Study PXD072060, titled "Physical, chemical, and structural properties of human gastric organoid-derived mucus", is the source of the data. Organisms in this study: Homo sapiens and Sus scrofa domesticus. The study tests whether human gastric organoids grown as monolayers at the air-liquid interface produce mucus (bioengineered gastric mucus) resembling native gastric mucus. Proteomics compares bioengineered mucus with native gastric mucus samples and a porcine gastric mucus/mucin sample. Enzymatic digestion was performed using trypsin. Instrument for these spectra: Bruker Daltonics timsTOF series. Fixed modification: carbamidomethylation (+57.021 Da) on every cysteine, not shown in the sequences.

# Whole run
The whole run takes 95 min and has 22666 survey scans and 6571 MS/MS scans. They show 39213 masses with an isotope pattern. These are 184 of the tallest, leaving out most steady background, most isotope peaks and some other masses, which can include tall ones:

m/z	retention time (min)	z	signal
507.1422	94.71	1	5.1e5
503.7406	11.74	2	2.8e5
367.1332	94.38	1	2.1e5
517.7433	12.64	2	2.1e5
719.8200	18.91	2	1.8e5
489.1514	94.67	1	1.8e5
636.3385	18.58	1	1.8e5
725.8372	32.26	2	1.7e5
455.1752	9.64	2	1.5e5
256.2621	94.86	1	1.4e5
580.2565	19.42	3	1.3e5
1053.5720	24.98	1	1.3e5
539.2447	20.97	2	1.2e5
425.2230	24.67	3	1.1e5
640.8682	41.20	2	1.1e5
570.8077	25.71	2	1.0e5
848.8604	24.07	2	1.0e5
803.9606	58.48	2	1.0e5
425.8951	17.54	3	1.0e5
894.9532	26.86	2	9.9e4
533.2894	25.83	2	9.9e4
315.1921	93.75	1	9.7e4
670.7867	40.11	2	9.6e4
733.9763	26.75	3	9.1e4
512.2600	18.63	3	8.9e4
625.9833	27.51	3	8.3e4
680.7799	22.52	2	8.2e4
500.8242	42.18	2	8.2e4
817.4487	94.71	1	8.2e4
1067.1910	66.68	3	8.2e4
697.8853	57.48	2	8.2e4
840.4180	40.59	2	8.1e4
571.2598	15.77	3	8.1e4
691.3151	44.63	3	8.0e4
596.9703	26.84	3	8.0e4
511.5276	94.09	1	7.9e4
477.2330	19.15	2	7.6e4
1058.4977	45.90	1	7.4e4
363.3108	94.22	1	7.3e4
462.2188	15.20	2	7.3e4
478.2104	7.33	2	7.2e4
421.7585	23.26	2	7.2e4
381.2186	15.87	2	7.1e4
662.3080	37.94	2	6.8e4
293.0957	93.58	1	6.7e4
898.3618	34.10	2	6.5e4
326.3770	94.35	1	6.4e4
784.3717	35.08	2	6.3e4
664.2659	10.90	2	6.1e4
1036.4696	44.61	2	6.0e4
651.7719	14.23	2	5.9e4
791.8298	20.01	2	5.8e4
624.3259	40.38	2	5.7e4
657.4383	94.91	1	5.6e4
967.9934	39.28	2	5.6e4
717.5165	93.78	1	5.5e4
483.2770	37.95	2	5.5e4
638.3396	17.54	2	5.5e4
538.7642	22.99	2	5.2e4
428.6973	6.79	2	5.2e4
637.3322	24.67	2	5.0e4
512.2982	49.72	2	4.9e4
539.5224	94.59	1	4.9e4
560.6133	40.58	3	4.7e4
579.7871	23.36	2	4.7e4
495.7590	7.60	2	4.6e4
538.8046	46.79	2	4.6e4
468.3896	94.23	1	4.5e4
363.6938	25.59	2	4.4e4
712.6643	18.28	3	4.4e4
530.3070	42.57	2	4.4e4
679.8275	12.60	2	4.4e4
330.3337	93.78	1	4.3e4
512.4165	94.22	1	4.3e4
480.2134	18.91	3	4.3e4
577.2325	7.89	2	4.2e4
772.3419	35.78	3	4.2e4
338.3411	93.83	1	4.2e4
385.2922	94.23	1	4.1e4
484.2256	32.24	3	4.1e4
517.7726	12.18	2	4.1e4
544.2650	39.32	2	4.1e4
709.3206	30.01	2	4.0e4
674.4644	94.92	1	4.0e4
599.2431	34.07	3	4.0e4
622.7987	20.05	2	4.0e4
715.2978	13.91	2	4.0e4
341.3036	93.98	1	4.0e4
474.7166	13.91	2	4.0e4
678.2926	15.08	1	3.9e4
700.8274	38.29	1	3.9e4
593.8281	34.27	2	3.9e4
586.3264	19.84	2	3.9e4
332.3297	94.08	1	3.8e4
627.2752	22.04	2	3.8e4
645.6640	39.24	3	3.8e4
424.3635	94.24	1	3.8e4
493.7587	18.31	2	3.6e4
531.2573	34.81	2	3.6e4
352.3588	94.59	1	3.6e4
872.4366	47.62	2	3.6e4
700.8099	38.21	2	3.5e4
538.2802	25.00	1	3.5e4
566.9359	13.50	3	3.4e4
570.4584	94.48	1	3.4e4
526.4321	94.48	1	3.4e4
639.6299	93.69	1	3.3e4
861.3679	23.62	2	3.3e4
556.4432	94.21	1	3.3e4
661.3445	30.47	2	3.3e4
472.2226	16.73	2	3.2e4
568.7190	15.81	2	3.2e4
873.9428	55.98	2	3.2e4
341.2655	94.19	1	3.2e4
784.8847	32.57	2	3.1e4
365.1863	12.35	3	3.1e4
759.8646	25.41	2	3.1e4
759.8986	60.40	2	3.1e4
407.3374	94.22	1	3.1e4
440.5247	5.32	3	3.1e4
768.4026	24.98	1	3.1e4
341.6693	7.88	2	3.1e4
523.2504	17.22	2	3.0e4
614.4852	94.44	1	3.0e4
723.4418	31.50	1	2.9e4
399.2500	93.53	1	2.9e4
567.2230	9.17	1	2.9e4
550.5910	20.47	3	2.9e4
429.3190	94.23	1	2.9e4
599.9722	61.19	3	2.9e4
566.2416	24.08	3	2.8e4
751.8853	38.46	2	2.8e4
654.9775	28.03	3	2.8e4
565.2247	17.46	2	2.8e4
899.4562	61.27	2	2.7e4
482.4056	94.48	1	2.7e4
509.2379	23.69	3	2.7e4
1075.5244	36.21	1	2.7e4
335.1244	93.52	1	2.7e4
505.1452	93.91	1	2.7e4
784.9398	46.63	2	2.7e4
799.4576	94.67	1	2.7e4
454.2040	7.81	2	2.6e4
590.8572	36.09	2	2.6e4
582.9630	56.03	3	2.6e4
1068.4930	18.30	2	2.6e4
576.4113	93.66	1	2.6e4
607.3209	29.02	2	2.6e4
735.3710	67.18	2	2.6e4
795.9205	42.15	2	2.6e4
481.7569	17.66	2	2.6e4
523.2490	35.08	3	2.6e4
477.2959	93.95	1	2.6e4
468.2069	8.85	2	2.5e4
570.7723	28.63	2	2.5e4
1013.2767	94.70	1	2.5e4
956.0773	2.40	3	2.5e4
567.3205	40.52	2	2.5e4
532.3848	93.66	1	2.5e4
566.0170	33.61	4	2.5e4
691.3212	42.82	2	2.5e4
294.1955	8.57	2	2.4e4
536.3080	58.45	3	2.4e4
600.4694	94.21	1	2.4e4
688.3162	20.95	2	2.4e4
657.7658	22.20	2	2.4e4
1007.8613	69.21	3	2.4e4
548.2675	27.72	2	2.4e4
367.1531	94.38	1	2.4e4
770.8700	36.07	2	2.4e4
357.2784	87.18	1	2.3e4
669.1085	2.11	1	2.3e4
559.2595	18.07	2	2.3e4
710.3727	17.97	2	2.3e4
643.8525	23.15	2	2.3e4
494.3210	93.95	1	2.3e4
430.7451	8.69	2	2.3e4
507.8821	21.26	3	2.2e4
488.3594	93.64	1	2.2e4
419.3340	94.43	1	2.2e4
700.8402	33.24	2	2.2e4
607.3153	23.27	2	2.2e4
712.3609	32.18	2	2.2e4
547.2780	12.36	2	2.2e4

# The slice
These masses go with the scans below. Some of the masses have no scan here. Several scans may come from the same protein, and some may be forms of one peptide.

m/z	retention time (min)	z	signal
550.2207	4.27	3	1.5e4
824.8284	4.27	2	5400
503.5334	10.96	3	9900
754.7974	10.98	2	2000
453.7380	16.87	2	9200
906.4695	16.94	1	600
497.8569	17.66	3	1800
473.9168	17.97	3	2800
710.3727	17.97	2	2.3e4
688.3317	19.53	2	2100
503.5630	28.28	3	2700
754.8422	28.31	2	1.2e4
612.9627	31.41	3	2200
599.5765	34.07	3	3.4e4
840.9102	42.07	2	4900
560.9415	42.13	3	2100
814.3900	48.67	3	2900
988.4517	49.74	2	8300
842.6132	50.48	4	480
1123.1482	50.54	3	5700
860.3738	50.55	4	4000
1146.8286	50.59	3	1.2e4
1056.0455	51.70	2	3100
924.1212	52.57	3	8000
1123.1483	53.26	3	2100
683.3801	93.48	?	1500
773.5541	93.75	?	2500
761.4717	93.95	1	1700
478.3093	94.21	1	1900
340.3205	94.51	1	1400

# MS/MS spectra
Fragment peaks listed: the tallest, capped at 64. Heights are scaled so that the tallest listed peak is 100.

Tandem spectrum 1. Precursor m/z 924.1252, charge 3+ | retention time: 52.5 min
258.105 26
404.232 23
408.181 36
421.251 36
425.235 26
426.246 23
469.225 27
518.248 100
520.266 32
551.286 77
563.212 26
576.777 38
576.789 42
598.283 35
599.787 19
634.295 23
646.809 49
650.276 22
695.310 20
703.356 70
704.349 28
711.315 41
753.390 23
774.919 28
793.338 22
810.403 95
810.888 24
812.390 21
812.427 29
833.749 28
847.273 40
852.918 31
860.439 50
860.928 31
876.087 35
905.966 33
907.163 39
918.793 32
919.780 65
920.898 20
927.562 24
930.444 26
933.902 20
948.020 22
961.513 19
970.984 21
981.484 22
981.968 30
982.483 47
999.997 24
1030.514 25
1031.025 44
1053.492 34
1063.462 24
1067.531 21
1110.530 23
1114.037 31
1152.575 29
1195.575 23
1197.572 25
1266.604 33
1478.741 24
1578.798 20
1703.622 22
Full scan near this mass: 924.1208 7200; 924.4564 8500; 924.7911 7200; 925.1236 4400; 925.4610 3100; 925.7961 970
ID: CKPVN[-17.0265]TFVHEPLVDVQNVCFQEK [long shot]
What each peak is: b(14)(2+) 810.403 | y(4) 551.286 | b(12)(2+) 703.356 | b(11)(2+) 646.809 | b(18)(2+) M+1 1031.025 | y(5) 711.315 | b(10)(2+) 598.283 | y(14)(2+) 852.918 | b(18)(2+) 1030.514 | y(12) 1478.741 | b(19)(2+) 1110.530 | b(10) 1195.575 | b(7)-18 812.390 | y(16)(2+) 970.984

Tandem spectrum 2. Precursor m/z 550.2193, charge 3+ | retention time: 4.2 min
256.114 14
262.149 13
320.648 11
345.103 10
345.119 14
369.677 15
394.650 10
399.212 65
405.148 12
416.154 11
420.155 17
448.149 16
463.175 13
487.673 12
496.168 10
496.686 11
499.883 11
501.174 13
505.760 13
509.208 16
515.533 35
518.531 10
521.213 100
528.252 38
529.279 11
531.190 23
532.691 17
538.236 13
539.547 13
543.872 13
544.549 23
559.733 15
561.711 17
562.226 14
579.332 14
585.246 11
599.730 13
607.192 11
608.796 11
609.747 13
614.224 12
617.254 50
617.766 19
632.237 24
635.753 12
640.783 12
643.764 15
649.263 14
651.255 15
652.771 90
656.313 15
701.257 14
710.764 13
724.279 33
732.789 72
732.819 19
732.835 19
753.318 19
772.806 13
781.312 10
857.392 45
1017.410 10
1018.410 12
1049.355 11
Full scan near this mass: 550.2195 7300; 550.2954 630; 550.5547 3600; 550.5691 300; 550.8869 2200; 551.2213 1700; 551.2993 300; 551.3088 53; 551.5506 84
ID: SPCADTCSNQEHSR [near certain]
What each peak is: y(13)(3+) 521.213 | y(11)(2+) 652.771 | y(12)(2+) 732.789 | y(3) 399.212 | y(10)(2+) 617.254 | y(7) 857.392 | y(4) 528.252 | y(12)-17(2+) 724.279 | b(6) 632.237 | b(5) 531.190 | parent-17(3+) 544.549 | y(6)-17 753.318 | y(8)(2+) 509.208 | internal CADT 448.149 | y(5) 656.313 | y(11)-18(2+) 643.764 | y(9)(2+) 559.733 | b(3) 345.119 | y(4)-17(2+) 256.114 | y(2) 262.149 | y(13)-17(2+) 772.806 | b(6)-18 614.224 | y(8) M+1 1018.410 | b(4) 416.154 | y(13)(2+) 781.312 | y(8) 1017.410

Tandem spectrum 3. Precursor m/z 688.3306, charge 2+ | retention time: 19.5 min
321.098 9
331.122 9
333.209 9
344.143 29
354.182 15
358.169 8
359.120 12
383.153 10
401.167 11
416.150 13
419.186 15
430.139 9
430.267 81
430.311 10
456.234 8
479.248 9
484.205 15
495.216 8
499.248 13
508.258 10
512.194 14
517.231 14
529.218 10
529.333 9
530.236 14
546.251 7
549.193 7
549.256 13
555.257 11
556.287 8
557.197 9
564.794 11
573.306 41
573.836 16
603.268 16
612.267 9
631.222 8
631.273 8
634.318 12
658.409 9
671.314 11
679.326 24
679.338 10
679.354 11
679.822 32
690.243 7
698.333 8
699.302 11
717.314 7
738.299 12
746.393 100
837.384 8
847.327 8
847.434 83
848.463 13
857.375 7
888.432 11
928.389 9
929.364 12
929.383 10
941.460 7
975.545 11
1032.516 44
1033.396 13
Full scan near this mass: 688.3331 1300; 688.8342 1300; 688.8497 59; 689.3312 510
ID: DDIGQTGCVPVSK [near certain]
What each peak is: y(7) 746.393 | y(8) 847.434 | y(4) 430.267 | y(10) 1032.516 | y(11)(2+) 573.306 | parent-17(2+) 679.822 | b(3) 344.143 | parent-18(2+) 679.326 | b(5)-17 512.194 | b(9)-17 929.364 | b(4) 401.167 | y(11)-17(2+) 564.794 | b(4)-18 383.153 | b(5) 529.218 | b(6)-18 612.267 | b(9)-18 928.389 | y(3) 333.209 | y(9)-18(2+) 479.248 | y(5) 529.333 | b(8) 847.327

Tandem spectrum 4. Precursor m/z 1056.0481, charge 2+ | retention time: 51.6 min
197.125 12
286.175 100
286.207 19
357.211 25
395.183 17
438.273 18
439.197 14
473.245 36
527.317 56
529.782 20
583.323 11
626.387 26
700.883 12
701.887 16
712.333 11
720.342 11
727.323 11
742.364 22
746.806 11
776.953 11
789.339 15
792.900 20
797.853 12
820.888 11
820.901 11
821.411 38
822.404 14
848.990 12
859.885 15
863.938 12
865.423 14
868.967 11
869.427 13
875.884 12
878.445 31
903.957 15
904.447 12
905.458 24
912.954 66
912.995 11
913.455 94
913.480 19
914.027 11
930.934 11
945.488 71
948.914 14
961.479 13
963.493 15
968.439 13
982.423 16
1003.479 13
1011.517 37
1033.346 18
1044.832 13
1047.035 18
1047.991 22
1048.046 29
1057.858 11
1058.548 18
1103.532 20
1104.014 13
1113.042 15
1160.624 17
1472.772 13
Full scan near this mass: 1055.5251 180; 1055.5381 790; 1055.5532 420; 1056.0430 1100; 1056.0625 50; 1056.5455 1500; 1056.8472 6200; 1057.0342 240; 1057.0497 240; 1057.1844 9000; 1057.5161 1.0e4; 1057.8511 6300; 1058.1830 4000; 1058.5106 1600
ID: QYFTVFDRANNQVGLAPVA at M+1 [toss-up]
What each peak is: y(3) 286.175 | b(16)(2+) M+1 913.455 | b(16)(2+) 912.954 | y(6) 527.317 | y(7) 626.387 | y(4) 357.211 | parent-17(2+) 1047.035 | b(16)-18(2+) 903.957 | b(3) 439.197 | b(17)(2+) 961.479 | b(16)-17(2+) 904.447 | b(14)(2+) 820.888

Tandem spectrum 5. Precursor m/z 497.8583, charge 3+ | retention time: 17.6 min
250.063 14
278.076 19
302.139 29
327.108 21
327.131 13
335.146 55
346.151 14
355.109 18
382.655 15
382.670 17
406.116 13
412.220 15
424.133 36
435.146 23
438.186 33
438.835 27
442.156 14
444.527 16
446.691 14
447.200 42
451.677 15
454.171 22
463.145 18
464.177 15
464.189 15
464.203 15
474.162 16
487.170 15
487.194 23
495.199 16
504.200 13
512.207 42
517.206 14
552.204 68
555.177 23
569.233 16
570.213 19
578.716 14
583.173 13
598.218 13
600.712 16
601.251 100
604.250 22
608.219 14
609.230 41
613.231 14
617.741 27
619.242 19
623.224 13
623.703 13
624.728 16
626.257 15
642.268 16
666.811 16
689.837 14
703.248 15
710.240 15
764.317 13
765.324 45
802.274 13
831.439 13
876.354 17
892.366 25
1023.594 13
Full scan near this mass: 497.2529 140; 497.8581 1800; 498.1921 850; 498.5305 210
ID: CPN[-17.0265]NMQYHECR [likely]; CPNN[-17.0265]MQYHECR [long shot]
Same sequence; the site is what is uncertain.
What each peak is (top candidate): y(4) 601.251 | y(2) 335.146 | y(7)(2+) 512.207 | y(9)-17(2+) 609.230 | y(9)(2+) 617.741 | y(6) 892.366 | a(3) 327.108 | b(9)-18(2+) 570.213 | b(3) 355.109 | y(8)(2+) 569.233 | y(3) 464.189 | y(5)(2+) 382.655 | b(6)-18 710.240 | y(6)(2+) 446.691 | b(5)-17 583.173 | y(5) 764.317

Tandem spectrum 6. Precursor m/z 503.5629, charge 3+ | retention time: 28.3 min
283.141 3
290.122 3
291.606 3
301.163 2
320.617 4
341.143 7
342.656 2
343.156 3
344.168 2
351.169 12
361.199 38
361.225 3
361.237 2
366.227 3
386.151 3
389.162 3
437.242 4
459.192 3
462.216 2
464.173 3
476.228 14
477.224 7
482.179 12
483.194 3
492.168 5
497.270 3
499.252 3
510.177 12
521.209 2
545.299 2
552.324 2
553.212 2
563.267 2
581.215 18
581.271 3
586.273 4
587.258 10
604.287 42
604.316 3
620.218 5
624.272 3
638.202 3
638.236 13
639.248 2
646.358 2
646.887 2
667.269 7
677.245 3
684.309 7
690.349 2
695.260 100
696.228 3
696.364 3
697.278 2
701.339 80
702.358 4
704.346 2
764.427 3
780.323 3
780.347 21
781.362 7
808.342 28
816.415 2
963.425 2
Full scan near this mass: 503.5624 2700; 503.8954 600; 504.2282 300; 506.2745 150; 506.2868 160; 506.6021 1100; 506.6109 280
ID: [-17.0265]-QCTHAGGLPQDWR [near certain]
What each peak is: b(7) 695.260 | y(5) 701.339 | y(4) 604.287 | y(2) 361.199 | b(8) 808.342 | a(8) 780.347 | b(5) 581.215 | y(3) 476.228 | b(6) 638.236 | y(5)(2+) 351.169 | b(4) 510.177 | a(4) 482.179 | y(4)-17 587.258 | y(5)-17 684.309 | b(4)-18 492.168 | y(4)-18 586.273 | b(7)-18 677.245 | y(5)-17(2+) 342.656

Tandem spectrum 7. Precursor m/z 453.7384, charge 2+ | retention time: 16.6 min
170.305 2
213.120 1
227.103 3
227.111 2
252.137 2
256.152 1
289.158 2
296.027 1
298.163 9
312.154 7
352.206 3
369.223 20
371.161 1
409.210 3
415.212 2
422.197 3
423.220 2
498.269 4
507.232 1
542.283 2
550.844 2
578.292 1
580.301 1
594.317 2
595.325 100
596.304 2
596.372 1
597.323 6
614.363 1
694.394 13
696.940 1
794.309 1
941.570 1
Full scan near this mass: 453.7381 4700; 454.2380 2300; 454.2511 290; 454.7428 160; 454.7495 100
ID: DPVPEPPR [near certain]
What each peak is: y(5) 595.325 | y(3) 369.223 | y(6) 694.394 | y(5)(2+) 298.163 | b(3) 312.154 | y(4) 498.269 | internal PE 227.103 | b(4) 409.210 | y(5)-18(2+) 289.158 | y(5)-17 578.292

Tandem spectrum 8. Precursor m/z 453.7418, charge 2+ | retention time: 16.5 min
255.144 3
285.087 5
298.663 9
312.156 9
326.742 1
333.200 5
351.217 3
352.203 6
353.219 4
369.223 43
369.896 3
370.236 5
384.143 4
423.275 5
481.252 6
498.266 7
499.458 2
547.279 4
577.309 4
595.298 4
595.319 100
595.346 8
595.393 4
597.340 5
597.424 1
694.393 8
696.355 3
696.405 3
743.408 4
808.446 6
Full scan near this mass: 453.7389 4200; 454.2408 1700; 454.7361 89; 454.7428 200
The same precursor as scan 7 and at about the same time. The peaks in common include scan 7's b(3), y(3), y(4), y(5) and y(6).
ID: DPVPEPPR [near certain]
What each peak is: y(5) 595.319 | y(3) 369.223 | b(3) 312.156 | y(6) 694.393 | y(4) 498.266 | y(5)-18 577.309 | y(2)-17 255.144

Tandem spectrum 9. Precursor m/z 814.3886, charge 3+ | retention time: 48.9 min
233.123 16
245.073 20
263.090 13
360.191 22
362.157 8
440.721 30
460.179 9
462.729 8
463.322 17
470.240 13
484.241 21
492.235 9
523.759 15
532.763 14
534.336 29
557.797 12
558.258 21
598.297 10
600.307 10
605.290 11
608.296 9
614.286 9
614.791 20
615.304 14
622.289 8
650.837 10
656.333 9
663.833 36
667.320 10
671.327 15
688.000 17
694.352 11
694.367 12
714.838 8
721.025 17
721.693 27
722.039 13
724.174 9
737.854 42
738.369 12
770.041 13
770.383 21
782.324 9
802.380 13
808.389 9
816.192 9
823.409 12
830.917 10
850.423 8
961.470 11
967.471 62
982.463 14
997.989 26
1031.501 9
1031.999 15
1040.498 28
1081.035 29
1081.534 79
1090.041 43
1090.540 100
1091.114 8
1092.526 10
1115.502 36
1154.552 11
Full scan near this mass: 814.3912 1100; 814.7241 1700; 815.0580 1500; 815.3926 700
ID: HIIVACEGSPYVPVHFDASVED [near certain]
What each peak is: b(20)(2+) M+1 1090.540 | b(9) 967.471 | b(20)(2+) 1090.041 | y(13)(2+) 737.854 | b(12)(2+) 663.833 | y(10) 1115.502 | b(8)(2+) 440.721 | b(20)-18(2+) 1081.035 | b(5) 534.336 | b(19)(2+) 1040.498 | internal PYV 360.191 | b(9)(2+) 484.241 | y(10)(2+) 558.258 | y(2)-18 245.073 | b(19)-18(2+) M+1 1031.999 | b(10)-18(2+) 523.759 | b(10)(2+) 532.763 | y(2) 263.090 | b(7) 823.409 | b(6) 694.367 | b(11)-18(2+) 605.290 | b(21)(2+) 1154.552 | b(17)(2+) 961.470 | internal PVHFDA 667.320 | b(11)(2+) 614.286 | y(7) 782.324 | parent-18(3+) 808.389 | b(19)-18(2+) 1031.501 | y(3) 362.157

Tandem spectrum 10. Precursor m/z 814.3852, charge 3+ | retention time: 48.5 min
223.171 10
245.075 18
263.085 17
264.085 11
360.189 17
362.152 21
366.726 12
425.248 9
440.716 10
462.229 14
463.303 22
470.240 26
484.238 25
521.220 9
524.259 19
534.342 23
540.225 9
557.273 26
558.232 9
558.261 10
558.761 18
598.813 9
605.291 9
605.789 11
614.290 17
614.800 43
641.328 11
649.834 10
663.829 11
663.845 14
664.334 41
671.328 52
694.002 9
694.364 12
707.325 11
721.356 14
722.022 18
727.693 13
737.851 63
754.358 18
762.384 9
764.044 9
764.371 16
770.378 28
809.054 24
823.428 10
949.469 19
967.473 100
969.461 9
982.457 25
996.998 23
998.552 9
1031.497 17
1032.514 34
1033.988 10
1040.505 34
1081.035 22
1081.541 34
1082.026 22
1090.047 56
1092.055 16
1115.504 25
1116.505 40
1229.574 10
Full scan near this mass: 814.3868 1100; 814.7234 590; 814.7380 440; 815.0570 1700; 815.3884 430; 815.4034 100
Same precursor as scan 9 and at about the same time. Shared peaks include that scan's b(12)(2+), b(19)(2+), b(20)(2+), y(2), y(3), y(10), y(10)(2+) and y(13)(2+).
ID: HIIVACEGSPYVPVHFDASVED [near certain]
What each peak is: b(9) 967.473 | y(13)(2+) 737.851 | b(20)(2+) 1090.047 | b(19)(2+) 1040.505 | b(20)-18(2+) M+1 1081.541 | b(9)(2+) 484.238 | y(10) 1115.504 | b(18)(2+) 996.998 | b(5) 534.342 | b(20)-18(2+) 1081.035 | b(4) 463.303 | y(3) 362.152 | b(9)-18 949.469 | y(2)-18 245.075 | b(11)(2+) 614.290 | y(2) 263.085 | b(19)-18(2+) 1031.497 | b(6) 694.364 | b(11)-18(2+) M+1 605.789 | b(12)(2+) 663.829 | b(8)(2+) 440.716 | y(10)(2+) 558.261 | b(7) 823.428 | b(11)-18(2+) 605.291

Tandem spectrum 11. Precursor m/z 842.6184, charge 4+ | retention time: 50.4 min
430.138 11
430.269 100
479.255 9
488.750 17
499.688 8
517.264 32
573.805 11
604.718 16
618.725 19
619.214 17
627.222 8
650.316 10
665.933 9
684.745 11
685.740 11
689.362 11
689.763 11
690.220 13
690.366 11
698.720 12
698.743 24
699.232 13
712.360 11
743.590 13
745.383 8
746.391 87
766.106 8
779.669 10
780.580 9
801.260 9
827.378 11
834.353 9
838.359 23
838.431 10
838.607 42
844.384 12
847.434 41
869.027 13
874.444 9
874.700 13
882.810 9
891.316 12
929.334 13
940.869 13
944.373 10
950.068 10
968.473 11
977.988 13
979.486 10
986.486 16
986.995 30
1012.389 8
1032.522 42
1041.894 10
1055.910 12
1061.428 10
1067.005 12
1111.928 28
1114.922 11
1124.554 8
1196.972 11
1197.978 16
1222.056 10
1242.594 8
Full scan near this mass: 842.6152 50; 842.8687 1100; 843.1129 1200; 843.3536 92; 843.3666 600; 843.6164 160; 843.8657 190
Compared with scan 3, the neutral mass is about 1991.80 Da heavier. The peaks in common include that scan's y(4), y(7), y(8) and y(10).
ID: CEDHCVAGCFCPEGTVLDDIGQTGCVPVSK [very likely]
What each peak is: y(4) 430.269 | y(7) 746.391 | y(10) 1032.522 | parent-17(4+) M+1 838.607 | y(8) 847.434 | y(19)(2+) M+1 986.995 | b(19)(2+) 1111.928 | parent-17(4+) 838.359 | b(10)(2+) 618.725 | y(19)(2+) 986.486 | b(8) 929.334 | y(19)-17(2+) 977.988 | b(11)(2+) 698.720 | b(21)(2+) 1196.972 | y(6) 689.362 | b(6) 801.260 | y(12)-18 1242.594

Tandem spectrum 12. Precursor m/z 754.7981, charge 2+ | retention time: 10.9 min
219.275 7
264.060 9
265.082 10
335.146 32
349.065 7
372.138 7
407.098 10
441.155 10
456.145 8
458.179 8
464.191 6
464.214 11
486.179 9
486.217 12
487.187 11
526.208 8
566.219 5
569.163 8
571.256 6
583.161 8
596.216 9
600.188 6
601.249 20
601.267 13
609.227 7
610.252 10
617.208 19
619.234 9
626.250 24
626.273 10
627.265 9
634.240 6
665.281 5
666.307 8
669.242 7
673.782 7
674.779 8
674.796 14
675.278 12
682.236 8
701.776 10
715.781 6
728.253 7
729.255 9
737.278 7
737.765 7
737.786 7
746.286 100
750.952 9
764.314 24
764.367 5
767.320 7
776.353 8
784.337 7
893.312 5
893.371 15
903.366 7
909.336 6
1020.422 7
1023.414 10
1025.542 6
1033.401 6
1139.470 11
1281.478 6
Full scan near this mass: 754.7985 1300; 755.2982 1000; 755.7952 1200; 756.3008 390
ID: CPNNMQYHECR [near certain]
What each peak is: parent-17(2+) 746.286 | y(2) 335.146 | y(9)(2+) 626.250 | y(5) 764.314 | y(4) 601.249 | b(5) 617.208 | y(10)(2+) M+1 675.278 | y(7) 1023.414 | b(4) 486.179 | y(10)(2+) 674.779 | a(4) 458.179 | b(3) 372.138 | b(6)-17 728.253 | b(5)-17 600.188 | y(3) 464.191

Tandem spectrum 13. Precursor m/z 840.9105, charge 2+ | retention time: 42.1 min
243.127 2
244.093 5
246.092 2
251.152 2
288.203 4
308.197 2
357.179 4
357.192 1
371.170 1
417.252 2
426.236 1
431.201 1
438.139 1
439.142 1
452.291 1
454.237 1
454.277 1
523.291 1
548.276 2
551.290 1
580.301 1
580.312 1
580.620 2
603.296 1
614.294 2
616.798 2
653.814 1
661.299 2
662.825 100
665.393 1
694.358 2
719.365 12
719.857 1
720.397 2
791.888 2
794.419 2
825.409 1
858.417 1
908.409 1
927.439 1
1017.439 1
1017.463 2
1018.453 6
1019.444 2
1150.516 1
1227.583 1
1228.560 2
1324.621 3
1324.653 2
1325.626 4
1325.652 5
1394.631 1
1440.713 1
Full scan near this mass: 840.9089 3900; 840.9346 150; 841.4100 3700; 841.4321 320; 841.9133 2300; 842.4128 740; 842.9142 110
ID: DQLPPICYNYEIR [near certain]
What each peak is: y(10)(2+) 662.825 | y(11)(2+) 719.365 | b(2) 244.093 | y(10) M+1 1325.626 | y(2) 288.203 | b(3) 357.179 | y(10) 1324.621 | y(9)(2+) 614.294 | y(5) 694.358 | y(3) 417.252 | internal LPP 308.197 | a(5) 523.291 | b(5) 551.290 | a(4) 426.236 | y(7) 1017.439 | y(9) 1227.583 | b(4) 454.237 | y(4) 580.312 | y(10)-18(2+) 653.814

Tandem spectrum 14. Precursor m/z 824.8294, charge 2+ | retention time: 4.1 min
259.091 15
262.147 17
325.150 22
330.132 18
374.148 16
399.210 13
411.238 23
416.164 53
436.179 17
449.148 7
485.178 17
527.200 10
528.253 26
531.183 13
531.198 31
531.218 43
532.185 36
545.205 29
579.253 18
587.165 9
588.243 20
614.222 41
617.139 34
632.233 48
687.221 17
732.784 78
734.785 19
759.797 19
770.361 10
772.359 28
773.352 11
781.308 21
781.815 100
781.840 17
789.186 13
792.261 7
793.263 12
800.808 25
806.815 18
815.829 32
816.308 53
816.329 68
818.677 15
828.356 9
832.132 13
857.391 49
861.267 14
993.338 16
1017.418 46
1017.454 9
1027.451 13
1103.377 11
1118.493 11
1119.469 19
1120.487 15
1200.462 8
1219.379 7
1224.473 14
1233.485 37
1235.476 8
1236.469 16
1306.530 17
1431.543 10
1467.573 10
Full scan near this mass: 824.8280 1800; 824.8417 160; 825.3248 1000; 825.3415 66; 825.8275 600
The same neutral mass as scan 2, in a different charge state and at about the same time. The peaks in common include that scan's b(6), y(2), y(3), y(4), y(7), y(8), y(12)(2+) and y(13)(2+).
ID: SPCADTCSNQEHSR [near certain]
What each peak is: y(12)(2+) 732.784 | b(4) 416.164 | parent-17(2+) 816.308 | y(7) 857.391 | b(6) 632.233 | y(8) 1017.418 | b(6)-18 614.222 | y(10) 1233.485 | parent-18(2+) 815.829 | internal PCADT 545.205 | y(4) 528.253 | y(13)(2+) 781.308 | y(2) 262.147 | b(9) 993.338 | y(3) 399.210 | b(5) 531.183 | b(10)-18 1103.377 | y(6) 770.361 | b(7) 792.261

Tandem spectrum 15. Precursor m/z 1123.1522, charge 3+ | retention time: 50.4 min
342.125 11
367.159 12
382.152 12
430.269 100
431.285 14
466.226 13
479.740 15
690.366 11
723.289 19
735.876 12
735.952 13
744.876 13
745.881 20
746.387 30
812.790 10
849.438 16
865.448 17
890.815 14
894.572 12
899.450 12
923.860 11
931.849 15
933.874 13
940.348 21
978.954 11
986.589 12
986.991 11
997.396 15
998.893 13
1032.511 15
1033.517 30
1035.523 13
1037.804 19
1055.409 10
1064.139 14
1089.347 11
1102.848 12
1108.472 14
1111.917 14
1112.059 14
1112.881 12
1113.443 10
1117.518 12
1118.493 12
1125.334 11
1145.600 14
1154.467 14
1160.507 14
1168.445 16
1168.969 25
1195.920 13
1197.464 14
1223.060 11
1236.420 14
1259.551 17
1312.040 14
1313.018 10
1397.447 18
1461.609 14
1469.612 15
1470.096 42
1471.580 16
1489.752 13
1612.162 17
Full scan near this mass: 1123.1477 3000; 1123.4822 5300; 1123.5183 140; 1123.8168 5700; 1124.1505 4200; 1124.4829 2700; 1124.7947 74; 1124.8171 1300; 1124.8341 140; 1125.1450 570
Same neutral mass as scan 11, in a different charge state and at about the same time. The peaks in common include that scan's b(19)(2+), y(4), y(7) and y(10).
ID: CEDHCVAGCFCPEGTVLDDIGQTGCVPVSK [very likely]
What each peak is: y(4) 430.269 | y(7) 746.387 | b(16)(2+) 940.348 | b(20)(2+) 1168.445 | y(9)-17(2+) 479.740 | y(10) 1032.511 | b(15)(2+) 890.815 | y(11) 1145.600 | b(19)(2+) 1111.917 | b(10) 1236.420 | y(14)(2+) 744.876 | y(14)-18(2+) 735.876 | b(9) 1089.347

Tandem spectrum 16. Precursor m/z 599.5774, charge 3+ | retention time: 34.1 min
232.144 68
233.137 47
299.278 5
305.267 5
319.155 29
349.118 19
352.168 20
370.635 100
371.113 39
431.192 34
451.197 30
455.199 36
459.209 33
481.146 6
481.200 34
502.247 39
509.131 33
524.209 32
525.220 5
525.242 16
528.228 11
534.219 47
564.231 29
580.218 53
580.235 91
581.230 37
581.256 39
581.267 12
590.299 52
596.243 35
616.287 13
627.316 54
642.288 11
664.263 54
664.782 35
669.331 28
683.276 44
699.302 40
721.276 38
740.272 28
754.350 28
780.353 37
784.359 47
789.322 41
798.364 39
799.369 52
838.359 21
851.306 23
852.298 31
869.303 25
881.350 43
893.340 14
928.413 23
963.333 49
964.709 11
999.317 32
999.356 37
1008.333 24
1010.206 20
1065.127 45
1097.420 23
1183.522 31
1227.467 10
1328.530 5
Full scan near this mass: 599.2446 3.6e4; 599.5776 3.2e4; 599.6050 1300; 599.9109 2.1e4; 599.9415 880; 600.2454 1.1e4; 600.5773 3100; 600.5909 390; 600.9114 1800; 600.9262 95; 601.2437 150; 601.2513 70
ID: AFSYTEVEECGCMGR at M+1 [very likely]
What each peak is: y(6)(2+) 370.635 | y(5) 580.235 | y(2) 232.144 | y(11)(2+) 664.263 | b(7) M+1 799.369 | b(6) 699.302 | b(7) 798.364 | b(7)-18 780.353 | internal CGCM 509.131 | internal TEVE 459.209 | b(4)-18 451.197 | y(6) 740.272 | y(7) 869.303 | y(7)-18 851.306 | y(9) 1097.420

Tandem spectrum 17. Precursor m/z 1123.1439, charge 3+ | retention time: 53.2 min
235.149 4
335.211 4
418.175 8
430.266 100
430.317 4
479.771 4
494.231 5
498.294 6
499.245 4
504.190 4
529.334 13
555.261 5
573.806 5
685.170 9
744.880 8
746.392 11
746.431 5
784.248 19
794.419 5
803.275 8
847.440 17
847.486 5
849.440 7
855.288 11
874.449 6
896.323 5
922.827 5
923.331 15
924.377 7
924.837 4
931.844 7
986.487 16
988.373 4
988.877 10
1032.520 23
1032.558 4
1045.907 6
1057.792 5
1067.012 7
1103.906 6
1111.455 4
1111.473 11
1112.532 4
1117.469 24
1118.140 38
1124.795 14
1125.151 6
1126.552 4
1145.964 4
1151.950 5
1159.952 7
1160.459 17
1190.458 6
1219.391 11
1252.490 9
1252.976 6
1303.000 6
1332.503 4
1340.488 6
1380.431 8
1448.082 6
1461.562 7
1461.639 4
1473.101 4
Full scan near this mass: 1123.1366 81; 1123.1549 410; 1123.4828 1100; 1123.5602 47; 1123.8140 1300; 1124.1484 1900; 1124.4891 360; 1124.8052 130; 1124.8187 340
Same precursor as scan 15, but 3 min later. The peaks in common include that scan's y(4), y(7), y(10) and y(14)(2+).
ID: CEDHCVAGCFCPEGTVLDDIGQTGCVPVSK [very likely]
What each peak is: y(4) 430.266 | parent-17(3+) 1117.469 | y(10) 1032.520 | y(8) 847.440 | y(19)(2+) 986.487 | y(5) 529.334 | y(7) 746.392 | b(22)-17(2+) 1252.490 | y(14)(2+) 744.880 | internal TGCV 418.175 | b(23)-17(2+) 1303.000 | y(15)(2+) 794.419

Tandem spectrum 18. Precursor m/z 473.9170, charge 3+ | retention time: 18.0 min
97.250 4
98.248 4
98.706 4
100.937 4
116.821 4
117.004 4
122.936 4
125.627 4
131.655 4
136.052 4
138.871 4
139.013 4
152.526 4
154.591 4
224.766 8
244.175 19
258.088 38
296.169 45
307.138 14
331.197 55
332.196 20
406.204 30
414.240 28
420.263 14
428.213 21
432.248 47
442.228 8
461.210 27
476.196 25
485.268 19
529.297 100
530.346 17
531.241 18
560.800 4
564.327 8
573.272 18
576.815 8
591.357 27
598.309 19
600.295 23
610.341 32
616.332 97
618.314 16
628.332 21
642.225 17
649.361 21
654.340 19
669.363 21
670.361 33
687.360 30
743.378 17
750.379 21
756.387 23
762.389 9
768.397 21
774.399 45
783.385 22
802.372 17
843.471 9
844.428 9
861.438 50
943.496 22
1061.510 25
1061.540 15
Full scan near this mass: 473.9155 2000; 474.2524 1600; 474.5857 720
ID: GTTVTVSSASPTSPK [near certain]
What each peak is: y(5) 529.297 | y(6) 616.332 | y(3) 331.197 | y(9) 861.438 | y(4) 432.248 | y(8) 774.399 | y(7) 687.360 | y(4)-18 414.240 | y(8)-18 756.387 | b(7)-18 628.332 | y(7)-18 669.363 | y(6)-18 598.309 | y(11) 1061.540 | b(5)-18 442.228

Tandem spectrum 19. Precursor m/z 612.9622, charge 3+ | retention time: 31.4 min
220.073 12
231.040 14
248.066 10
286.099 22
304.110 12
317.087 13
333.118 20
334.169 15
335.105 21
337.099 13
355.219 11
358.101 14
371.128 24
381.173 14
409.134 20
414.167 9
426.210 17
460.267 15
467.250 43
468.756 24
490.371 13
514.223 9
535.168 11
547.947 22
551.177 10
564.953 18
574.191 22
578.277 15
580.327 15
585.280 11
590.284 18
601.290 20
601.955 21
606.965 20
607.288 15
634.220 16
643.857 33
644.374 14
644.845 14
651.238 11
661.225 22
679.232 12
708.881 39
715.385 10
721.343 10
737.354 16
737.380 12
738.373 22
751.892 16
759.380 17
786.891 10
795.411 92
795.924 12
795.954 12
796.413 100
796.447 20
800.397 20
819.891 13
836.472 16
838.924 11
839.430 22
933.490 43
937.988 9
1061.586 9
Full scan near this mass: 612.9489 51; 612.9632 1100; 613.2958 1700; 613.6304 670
ID: CSSSEGAPKPVYNWVR [near certain]
What each peak is: y(14)(2+) 795.411 | y(7) 933.490 | y(7)(2+) 467.250 | y(11)(2+) 643.857 | b(7)-18 661.225 | y(15)(2+) M+1 839.430 | b(3) 335.105 | parent-18(3+) 606.965 | internal PVYNWV 759.380 | y(13)(2+) 751.892 | y(3) 460.267 | parent-17(3+) 607.288 | b(3)-18 317.087 | y(5) 737.380 | b(7) 679.232 | a(2) 220.073 | a(7) 651.238 | y(15)(2+) 838.924 | b(5) 551.177 | y(14)-17(2+) 786.891 | b(2) 248.066 | y(8) 1061.586

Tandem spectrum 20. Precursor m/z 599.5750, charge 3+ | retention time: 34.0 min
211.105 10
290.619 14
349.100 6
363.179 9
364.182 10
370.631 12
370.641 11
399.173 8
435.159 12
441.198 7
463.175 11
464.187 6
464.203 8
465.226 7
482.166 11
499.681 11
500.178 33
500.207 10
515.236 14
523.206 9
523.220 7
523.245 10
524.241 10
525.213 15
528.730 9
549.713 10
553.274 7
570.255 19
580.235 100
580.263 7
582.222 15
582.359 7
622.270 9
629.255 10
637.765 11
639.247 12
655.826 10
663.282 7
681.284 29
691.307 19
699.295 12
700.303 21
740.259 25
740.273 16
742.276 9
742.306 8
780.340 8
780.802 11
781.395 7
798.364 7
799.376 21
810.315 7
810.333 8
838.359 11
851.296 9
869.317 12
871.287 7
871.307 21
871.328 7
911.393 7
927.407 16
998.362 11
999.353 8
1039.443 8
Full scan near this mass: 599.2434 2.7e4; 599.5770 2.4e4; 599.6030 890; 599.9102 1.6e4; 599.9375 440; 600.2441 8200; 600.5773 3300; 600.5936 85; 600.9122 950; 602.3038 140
ID: AFSYTEVEECGCMGR at M+1 [very likely]
What each peak is: y(5) 580.235 | y(8)(2+) M+1 500.178 | b(6)-18 681.284 | y(6) 740.259 | b(6) M+1 700.303 | b(5) 570.255 | b(8) 927.407 | y(5)(2+) 290.619 | b(6) 699.295 | y(6)(2+) 370.631 | y(7)(2+) 435.159 | y(7) 869.317 | y(13)-17(2+) 780.802 | y(8)(2+) 499.681 | y(8) 998.362 | y(3) 363.179 | y(4) 523.206 | y(7)-18 851.296 | b(7) 798.364 | internal GCM 349.100

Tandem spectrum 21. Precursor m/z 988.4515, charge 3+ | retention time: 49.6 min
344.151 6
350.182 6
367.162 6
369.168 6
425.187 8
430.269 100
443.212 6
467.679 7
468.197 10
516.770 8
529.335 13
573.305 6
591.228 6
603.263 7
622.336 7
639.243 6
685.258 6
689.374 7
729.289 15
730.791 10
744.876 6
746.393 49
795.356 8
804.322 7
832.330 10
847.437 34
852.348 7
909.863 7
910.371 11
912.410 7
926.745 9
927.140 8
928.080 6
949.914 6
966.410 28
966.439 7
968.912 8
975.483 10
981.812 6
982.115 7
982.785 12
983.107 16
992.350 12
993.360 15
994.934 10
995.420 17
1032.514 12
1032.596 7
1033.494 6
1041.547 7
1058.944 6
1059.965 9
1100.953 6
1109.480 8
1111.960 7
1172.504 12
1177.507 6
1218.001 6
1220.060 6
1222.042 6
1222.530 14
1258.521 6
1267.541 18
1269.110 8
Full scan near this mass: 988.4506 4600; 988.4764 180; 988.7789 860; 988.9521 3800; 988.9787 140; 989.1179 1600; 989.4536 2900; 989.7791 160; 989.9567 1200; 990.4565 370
Against scan 17, the neutral mass is about 404.08 Da lighter. Shared peaks include that scan's y(4), y(5), y(7), y(8), y(10) and y(14)(2+).
ID: HCVAGCFCPEGTVLDDIGQTGCVPVSK [near certain]
What each peak is: y(4) 430.269 | y(7) 746.393 | y(8) 847.437 | b(17)(2+) 966.410 | b(23)(2+) 1267.541 | b(13)-18(2+) 729.289 | y(5) 529.335 | y(10) 1032.514 | b(8) 992.350 | parent-17(3+) 982.785 | b(16)(2+) M+1 910.371 | b(4) 468.197 | y(9) 975.483 | b(7) 832.330 | b(18)(2+) 994.934 | b(20)(2+) 1109.480 | y(10)(2+) 516.770 | y(6) 689.374 | b(16)(2+) 909.863 | b(15)(2+) 852.348 | a(3) 369.168 | y(14)(2+) 744.876 | b(23)-18(2+) 1258.521 | b(6) 685.258 | internal VLDD 443.212 | y(11)(2+) 573.305 | b(20)-17(2+) 1100.953 | y(22)(2+) 1220.060 | b(22)(2+) 1218.001 | b(19)(2+) 1058.944

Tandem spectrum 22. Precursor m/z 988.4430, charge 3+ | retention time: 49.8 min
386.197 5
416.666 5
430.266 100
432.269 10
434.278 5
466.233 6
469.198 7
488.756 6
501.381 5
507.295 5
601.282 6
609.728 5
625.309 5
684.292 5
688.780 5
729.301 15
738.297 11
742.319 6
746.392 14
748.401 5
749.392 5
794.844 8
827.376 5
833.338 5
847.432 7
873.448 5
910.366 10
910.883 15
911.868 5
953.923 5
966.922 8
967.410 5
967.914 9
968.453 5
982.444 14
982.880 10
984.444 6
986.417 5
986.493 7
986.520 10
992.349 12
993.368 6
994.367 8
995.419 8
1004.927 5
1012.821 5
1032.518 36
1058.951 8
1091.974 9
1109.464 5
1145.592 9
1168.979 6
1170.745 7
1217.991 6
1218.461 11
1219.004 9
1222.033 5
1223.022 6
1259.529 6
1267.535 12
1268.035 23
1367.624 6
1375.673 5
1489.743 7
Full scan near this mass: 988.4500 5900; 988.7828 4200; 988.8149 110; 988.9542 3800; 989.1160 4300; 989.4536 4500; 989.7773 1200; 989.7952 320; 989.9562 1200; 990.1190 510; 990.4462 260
Same precursor as scan 21 and at about the same time. The peaks in common include scan 21's b(19)(2+), b(20)(2+), b(22)(2+), b(23)(2+), y(4), y(7), y(8) and y(10).
ID: HCVAGCFCPEGTVLDDIGQTGCVPVSK [very likely]
What each peak is: y(4) 430.266 | y(10) 1032.518 | b(23)(2+) M+1 1268.035 | b(13)-18(2+) 729.301 | parent-18(3+) 982.444 | y(7) 746.392 | b(8) 992.349 | b(23)(2+) 1267.535 | b(10) 1218.461 | b(13)(2+) 738.297 | y(11) 1145.592 | b(19)(2+) 1058.951 | b(14)(2+) 794.844 | y(8) 847.432 | y(19)(2+) 986.493 | b(22)(2+) 1217.991 | b(10)(2+) 609.728 | y(13) 1375.673 | b(20)(2+) 1109.464 | y(17)(2+) 873.448 | b(7)(2+) 416.666

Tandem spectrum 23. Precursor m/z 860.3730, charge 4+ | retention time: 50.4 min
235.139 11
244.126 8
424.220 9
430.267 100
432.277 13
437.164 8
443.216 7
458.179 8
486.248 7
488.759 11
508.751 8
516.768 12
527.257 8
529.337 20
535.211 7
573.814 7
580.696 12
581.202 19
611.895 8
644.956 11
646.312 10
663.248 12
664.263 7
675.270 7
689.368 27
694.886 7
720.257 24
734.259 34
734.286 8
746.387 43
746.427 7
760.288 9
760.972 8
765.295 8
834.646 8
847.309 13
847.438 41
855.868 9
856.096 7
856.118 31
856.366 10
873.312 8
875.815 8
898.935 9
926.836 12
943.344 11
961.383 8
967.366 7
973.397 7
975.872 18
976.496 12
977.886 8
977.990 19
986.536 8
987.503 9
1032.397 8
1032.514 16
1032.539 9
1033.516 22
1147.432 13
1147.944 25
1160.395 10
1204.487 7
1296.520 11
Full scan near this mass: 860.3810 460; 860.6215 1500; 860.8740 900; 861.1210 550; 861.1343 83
Against scan 11, the neutral mass is about 71.02 Da heavier. Shared peaks include that scan's y(4), y(6), y(7), y(8) and y(10). Moved by the same mass, divided by the ion's charge: scan 11's b(19)(2+) to 1147.432 (b(20)(2+) here).
ID: ACEDHCVAGCFCPEGTVLDDIGQTGCVPVSK [very likely]
What each peak is: y(4) 430.267 | y(7) 746.387 | y(8) 847.438 | b(12)(2+) 734.259 | parent-17(4+) 856.118 | y(6) 689.368 | b(20)(2+) M+1 1147.944 | y(5) 529.337 | y(19)-17(2+) 977.990 | b(17)(2+) 975.872 | y(10) 1032.514 | b(14)(2+) 847.309 | b(20)(2+) 1147.432 | y(10)(2+) 516.768 | b(10)(2+) 580.696 | b(8) 943.344 | b(23)(2+) 1296.520 | parent-17(4+) M+1 856.366 | b(10) 1160.395 | parent-18(4+) 855.868 | y(8)(2+) 424.220 | b(15)(2+) 875.815 | b(18)(2+) 1032.397 | internal VLDD 443.216

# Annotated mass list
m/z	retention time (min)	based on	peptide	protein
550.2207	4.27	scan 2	SPCADTCSNQEHSR	MUC5AC
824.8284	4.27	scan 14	SPCADTCSNQEHSR	MUC5AC
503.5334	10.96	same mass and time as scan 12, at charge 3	CPNNMQYHECR	MUC5AC
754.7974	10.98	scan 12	CPNNMQYHECR	MUC5AC
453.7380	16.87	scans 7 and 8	DPVPEPPR	MUC5AC
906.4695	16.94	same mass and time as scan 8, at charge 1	DPVPEPPR	MUC5AC
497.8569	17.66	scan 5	CPN[-17.0265]NMQYHECR (uncertain)	MUC5AC, if the peptide is right
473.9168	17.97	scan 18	GTTVTVSSASPTSPK	Immunoglobulin alpha-2 heavy chain (P0DOX2)
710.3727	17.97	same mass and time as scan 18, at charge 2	GTTVTVSSASPTSPK	Immunoglobulin alpha-2 heavy chain (P0DOX2)
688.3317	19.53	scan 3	DDIGQTGCVPVSK	MUC5AC
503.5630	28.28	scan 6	[-17.0265]-QCTHAGGLPQDWR	MUC5AC
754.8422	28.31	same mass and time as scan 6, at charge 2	[-17.0265]-QCTHAGGLPQDWR	MUC5AC
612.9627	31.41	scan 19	CSSSEGAPKPVYNWVR	VSIG2
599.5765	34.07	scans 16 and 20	AFSYTEVEECGCMGR at M+1	MUC5AC
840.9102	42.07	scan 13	DQLPPICYNYEIR	Mucin-5AC (A0A8D0TEI6)
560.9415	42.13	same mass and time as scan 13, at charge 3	DQLPPICYNYEIR	Mucin-5AC (A0A8D0TEI6)
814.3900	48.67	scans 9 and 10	HIIVACEGSPYVPVHFDASVED	RNASE1
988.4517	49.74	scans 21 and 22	HCVAGCFCPEGTVLDDIGQTGCVPVSK	MUC5AC
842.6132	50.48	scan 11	CEDHCVAGCFCPEGTVLDDIGQTGCVPVSK	MUC5AC
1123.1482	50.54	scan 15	CEDHCVAGCFCPEGTVLDDIGQTGCVPVSK	MUC5AC
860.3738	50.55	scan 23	ACEDHCVAGCFCPEGTVLDDIGQTGCVPVSK	MUC5AC
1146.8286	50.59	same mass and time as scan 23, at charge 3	ACEDHCVAGCFCPEGTVLDDIGQTGCVPVSK	MUC5AC
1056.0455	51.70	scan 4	QYFTVFDRANNQVGLAPVA at M+1 (only a guess)	PGA3 (or a close relative), if the peptide is right
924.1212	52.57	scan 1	CKPVN[-17.0265]TFVHEPLVDVQNVCFQEK (only a guess)	RNASE1, if the peptide is right
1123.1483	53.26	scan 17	CEDHCVAGCFCPEGTVLDDIGQTGCVPVSK	MUC5AC
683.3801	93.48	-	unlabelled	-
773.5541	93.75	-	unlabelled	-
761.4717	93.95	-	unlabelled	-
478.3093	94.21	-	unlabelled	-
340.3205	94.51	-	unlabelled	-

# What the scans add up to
- Scans 2, 3, 6, 7, 8, 11, 12, 14, 15, 16, 17, 20, 21, 22 and 23: 9 peptides of Mucin-5AC (MUC5AC, P98088). These scans cover residues 250-257, 317-329, 338-393 and 5603-5617 of its 5654 residues. Scan 5 may belong here too.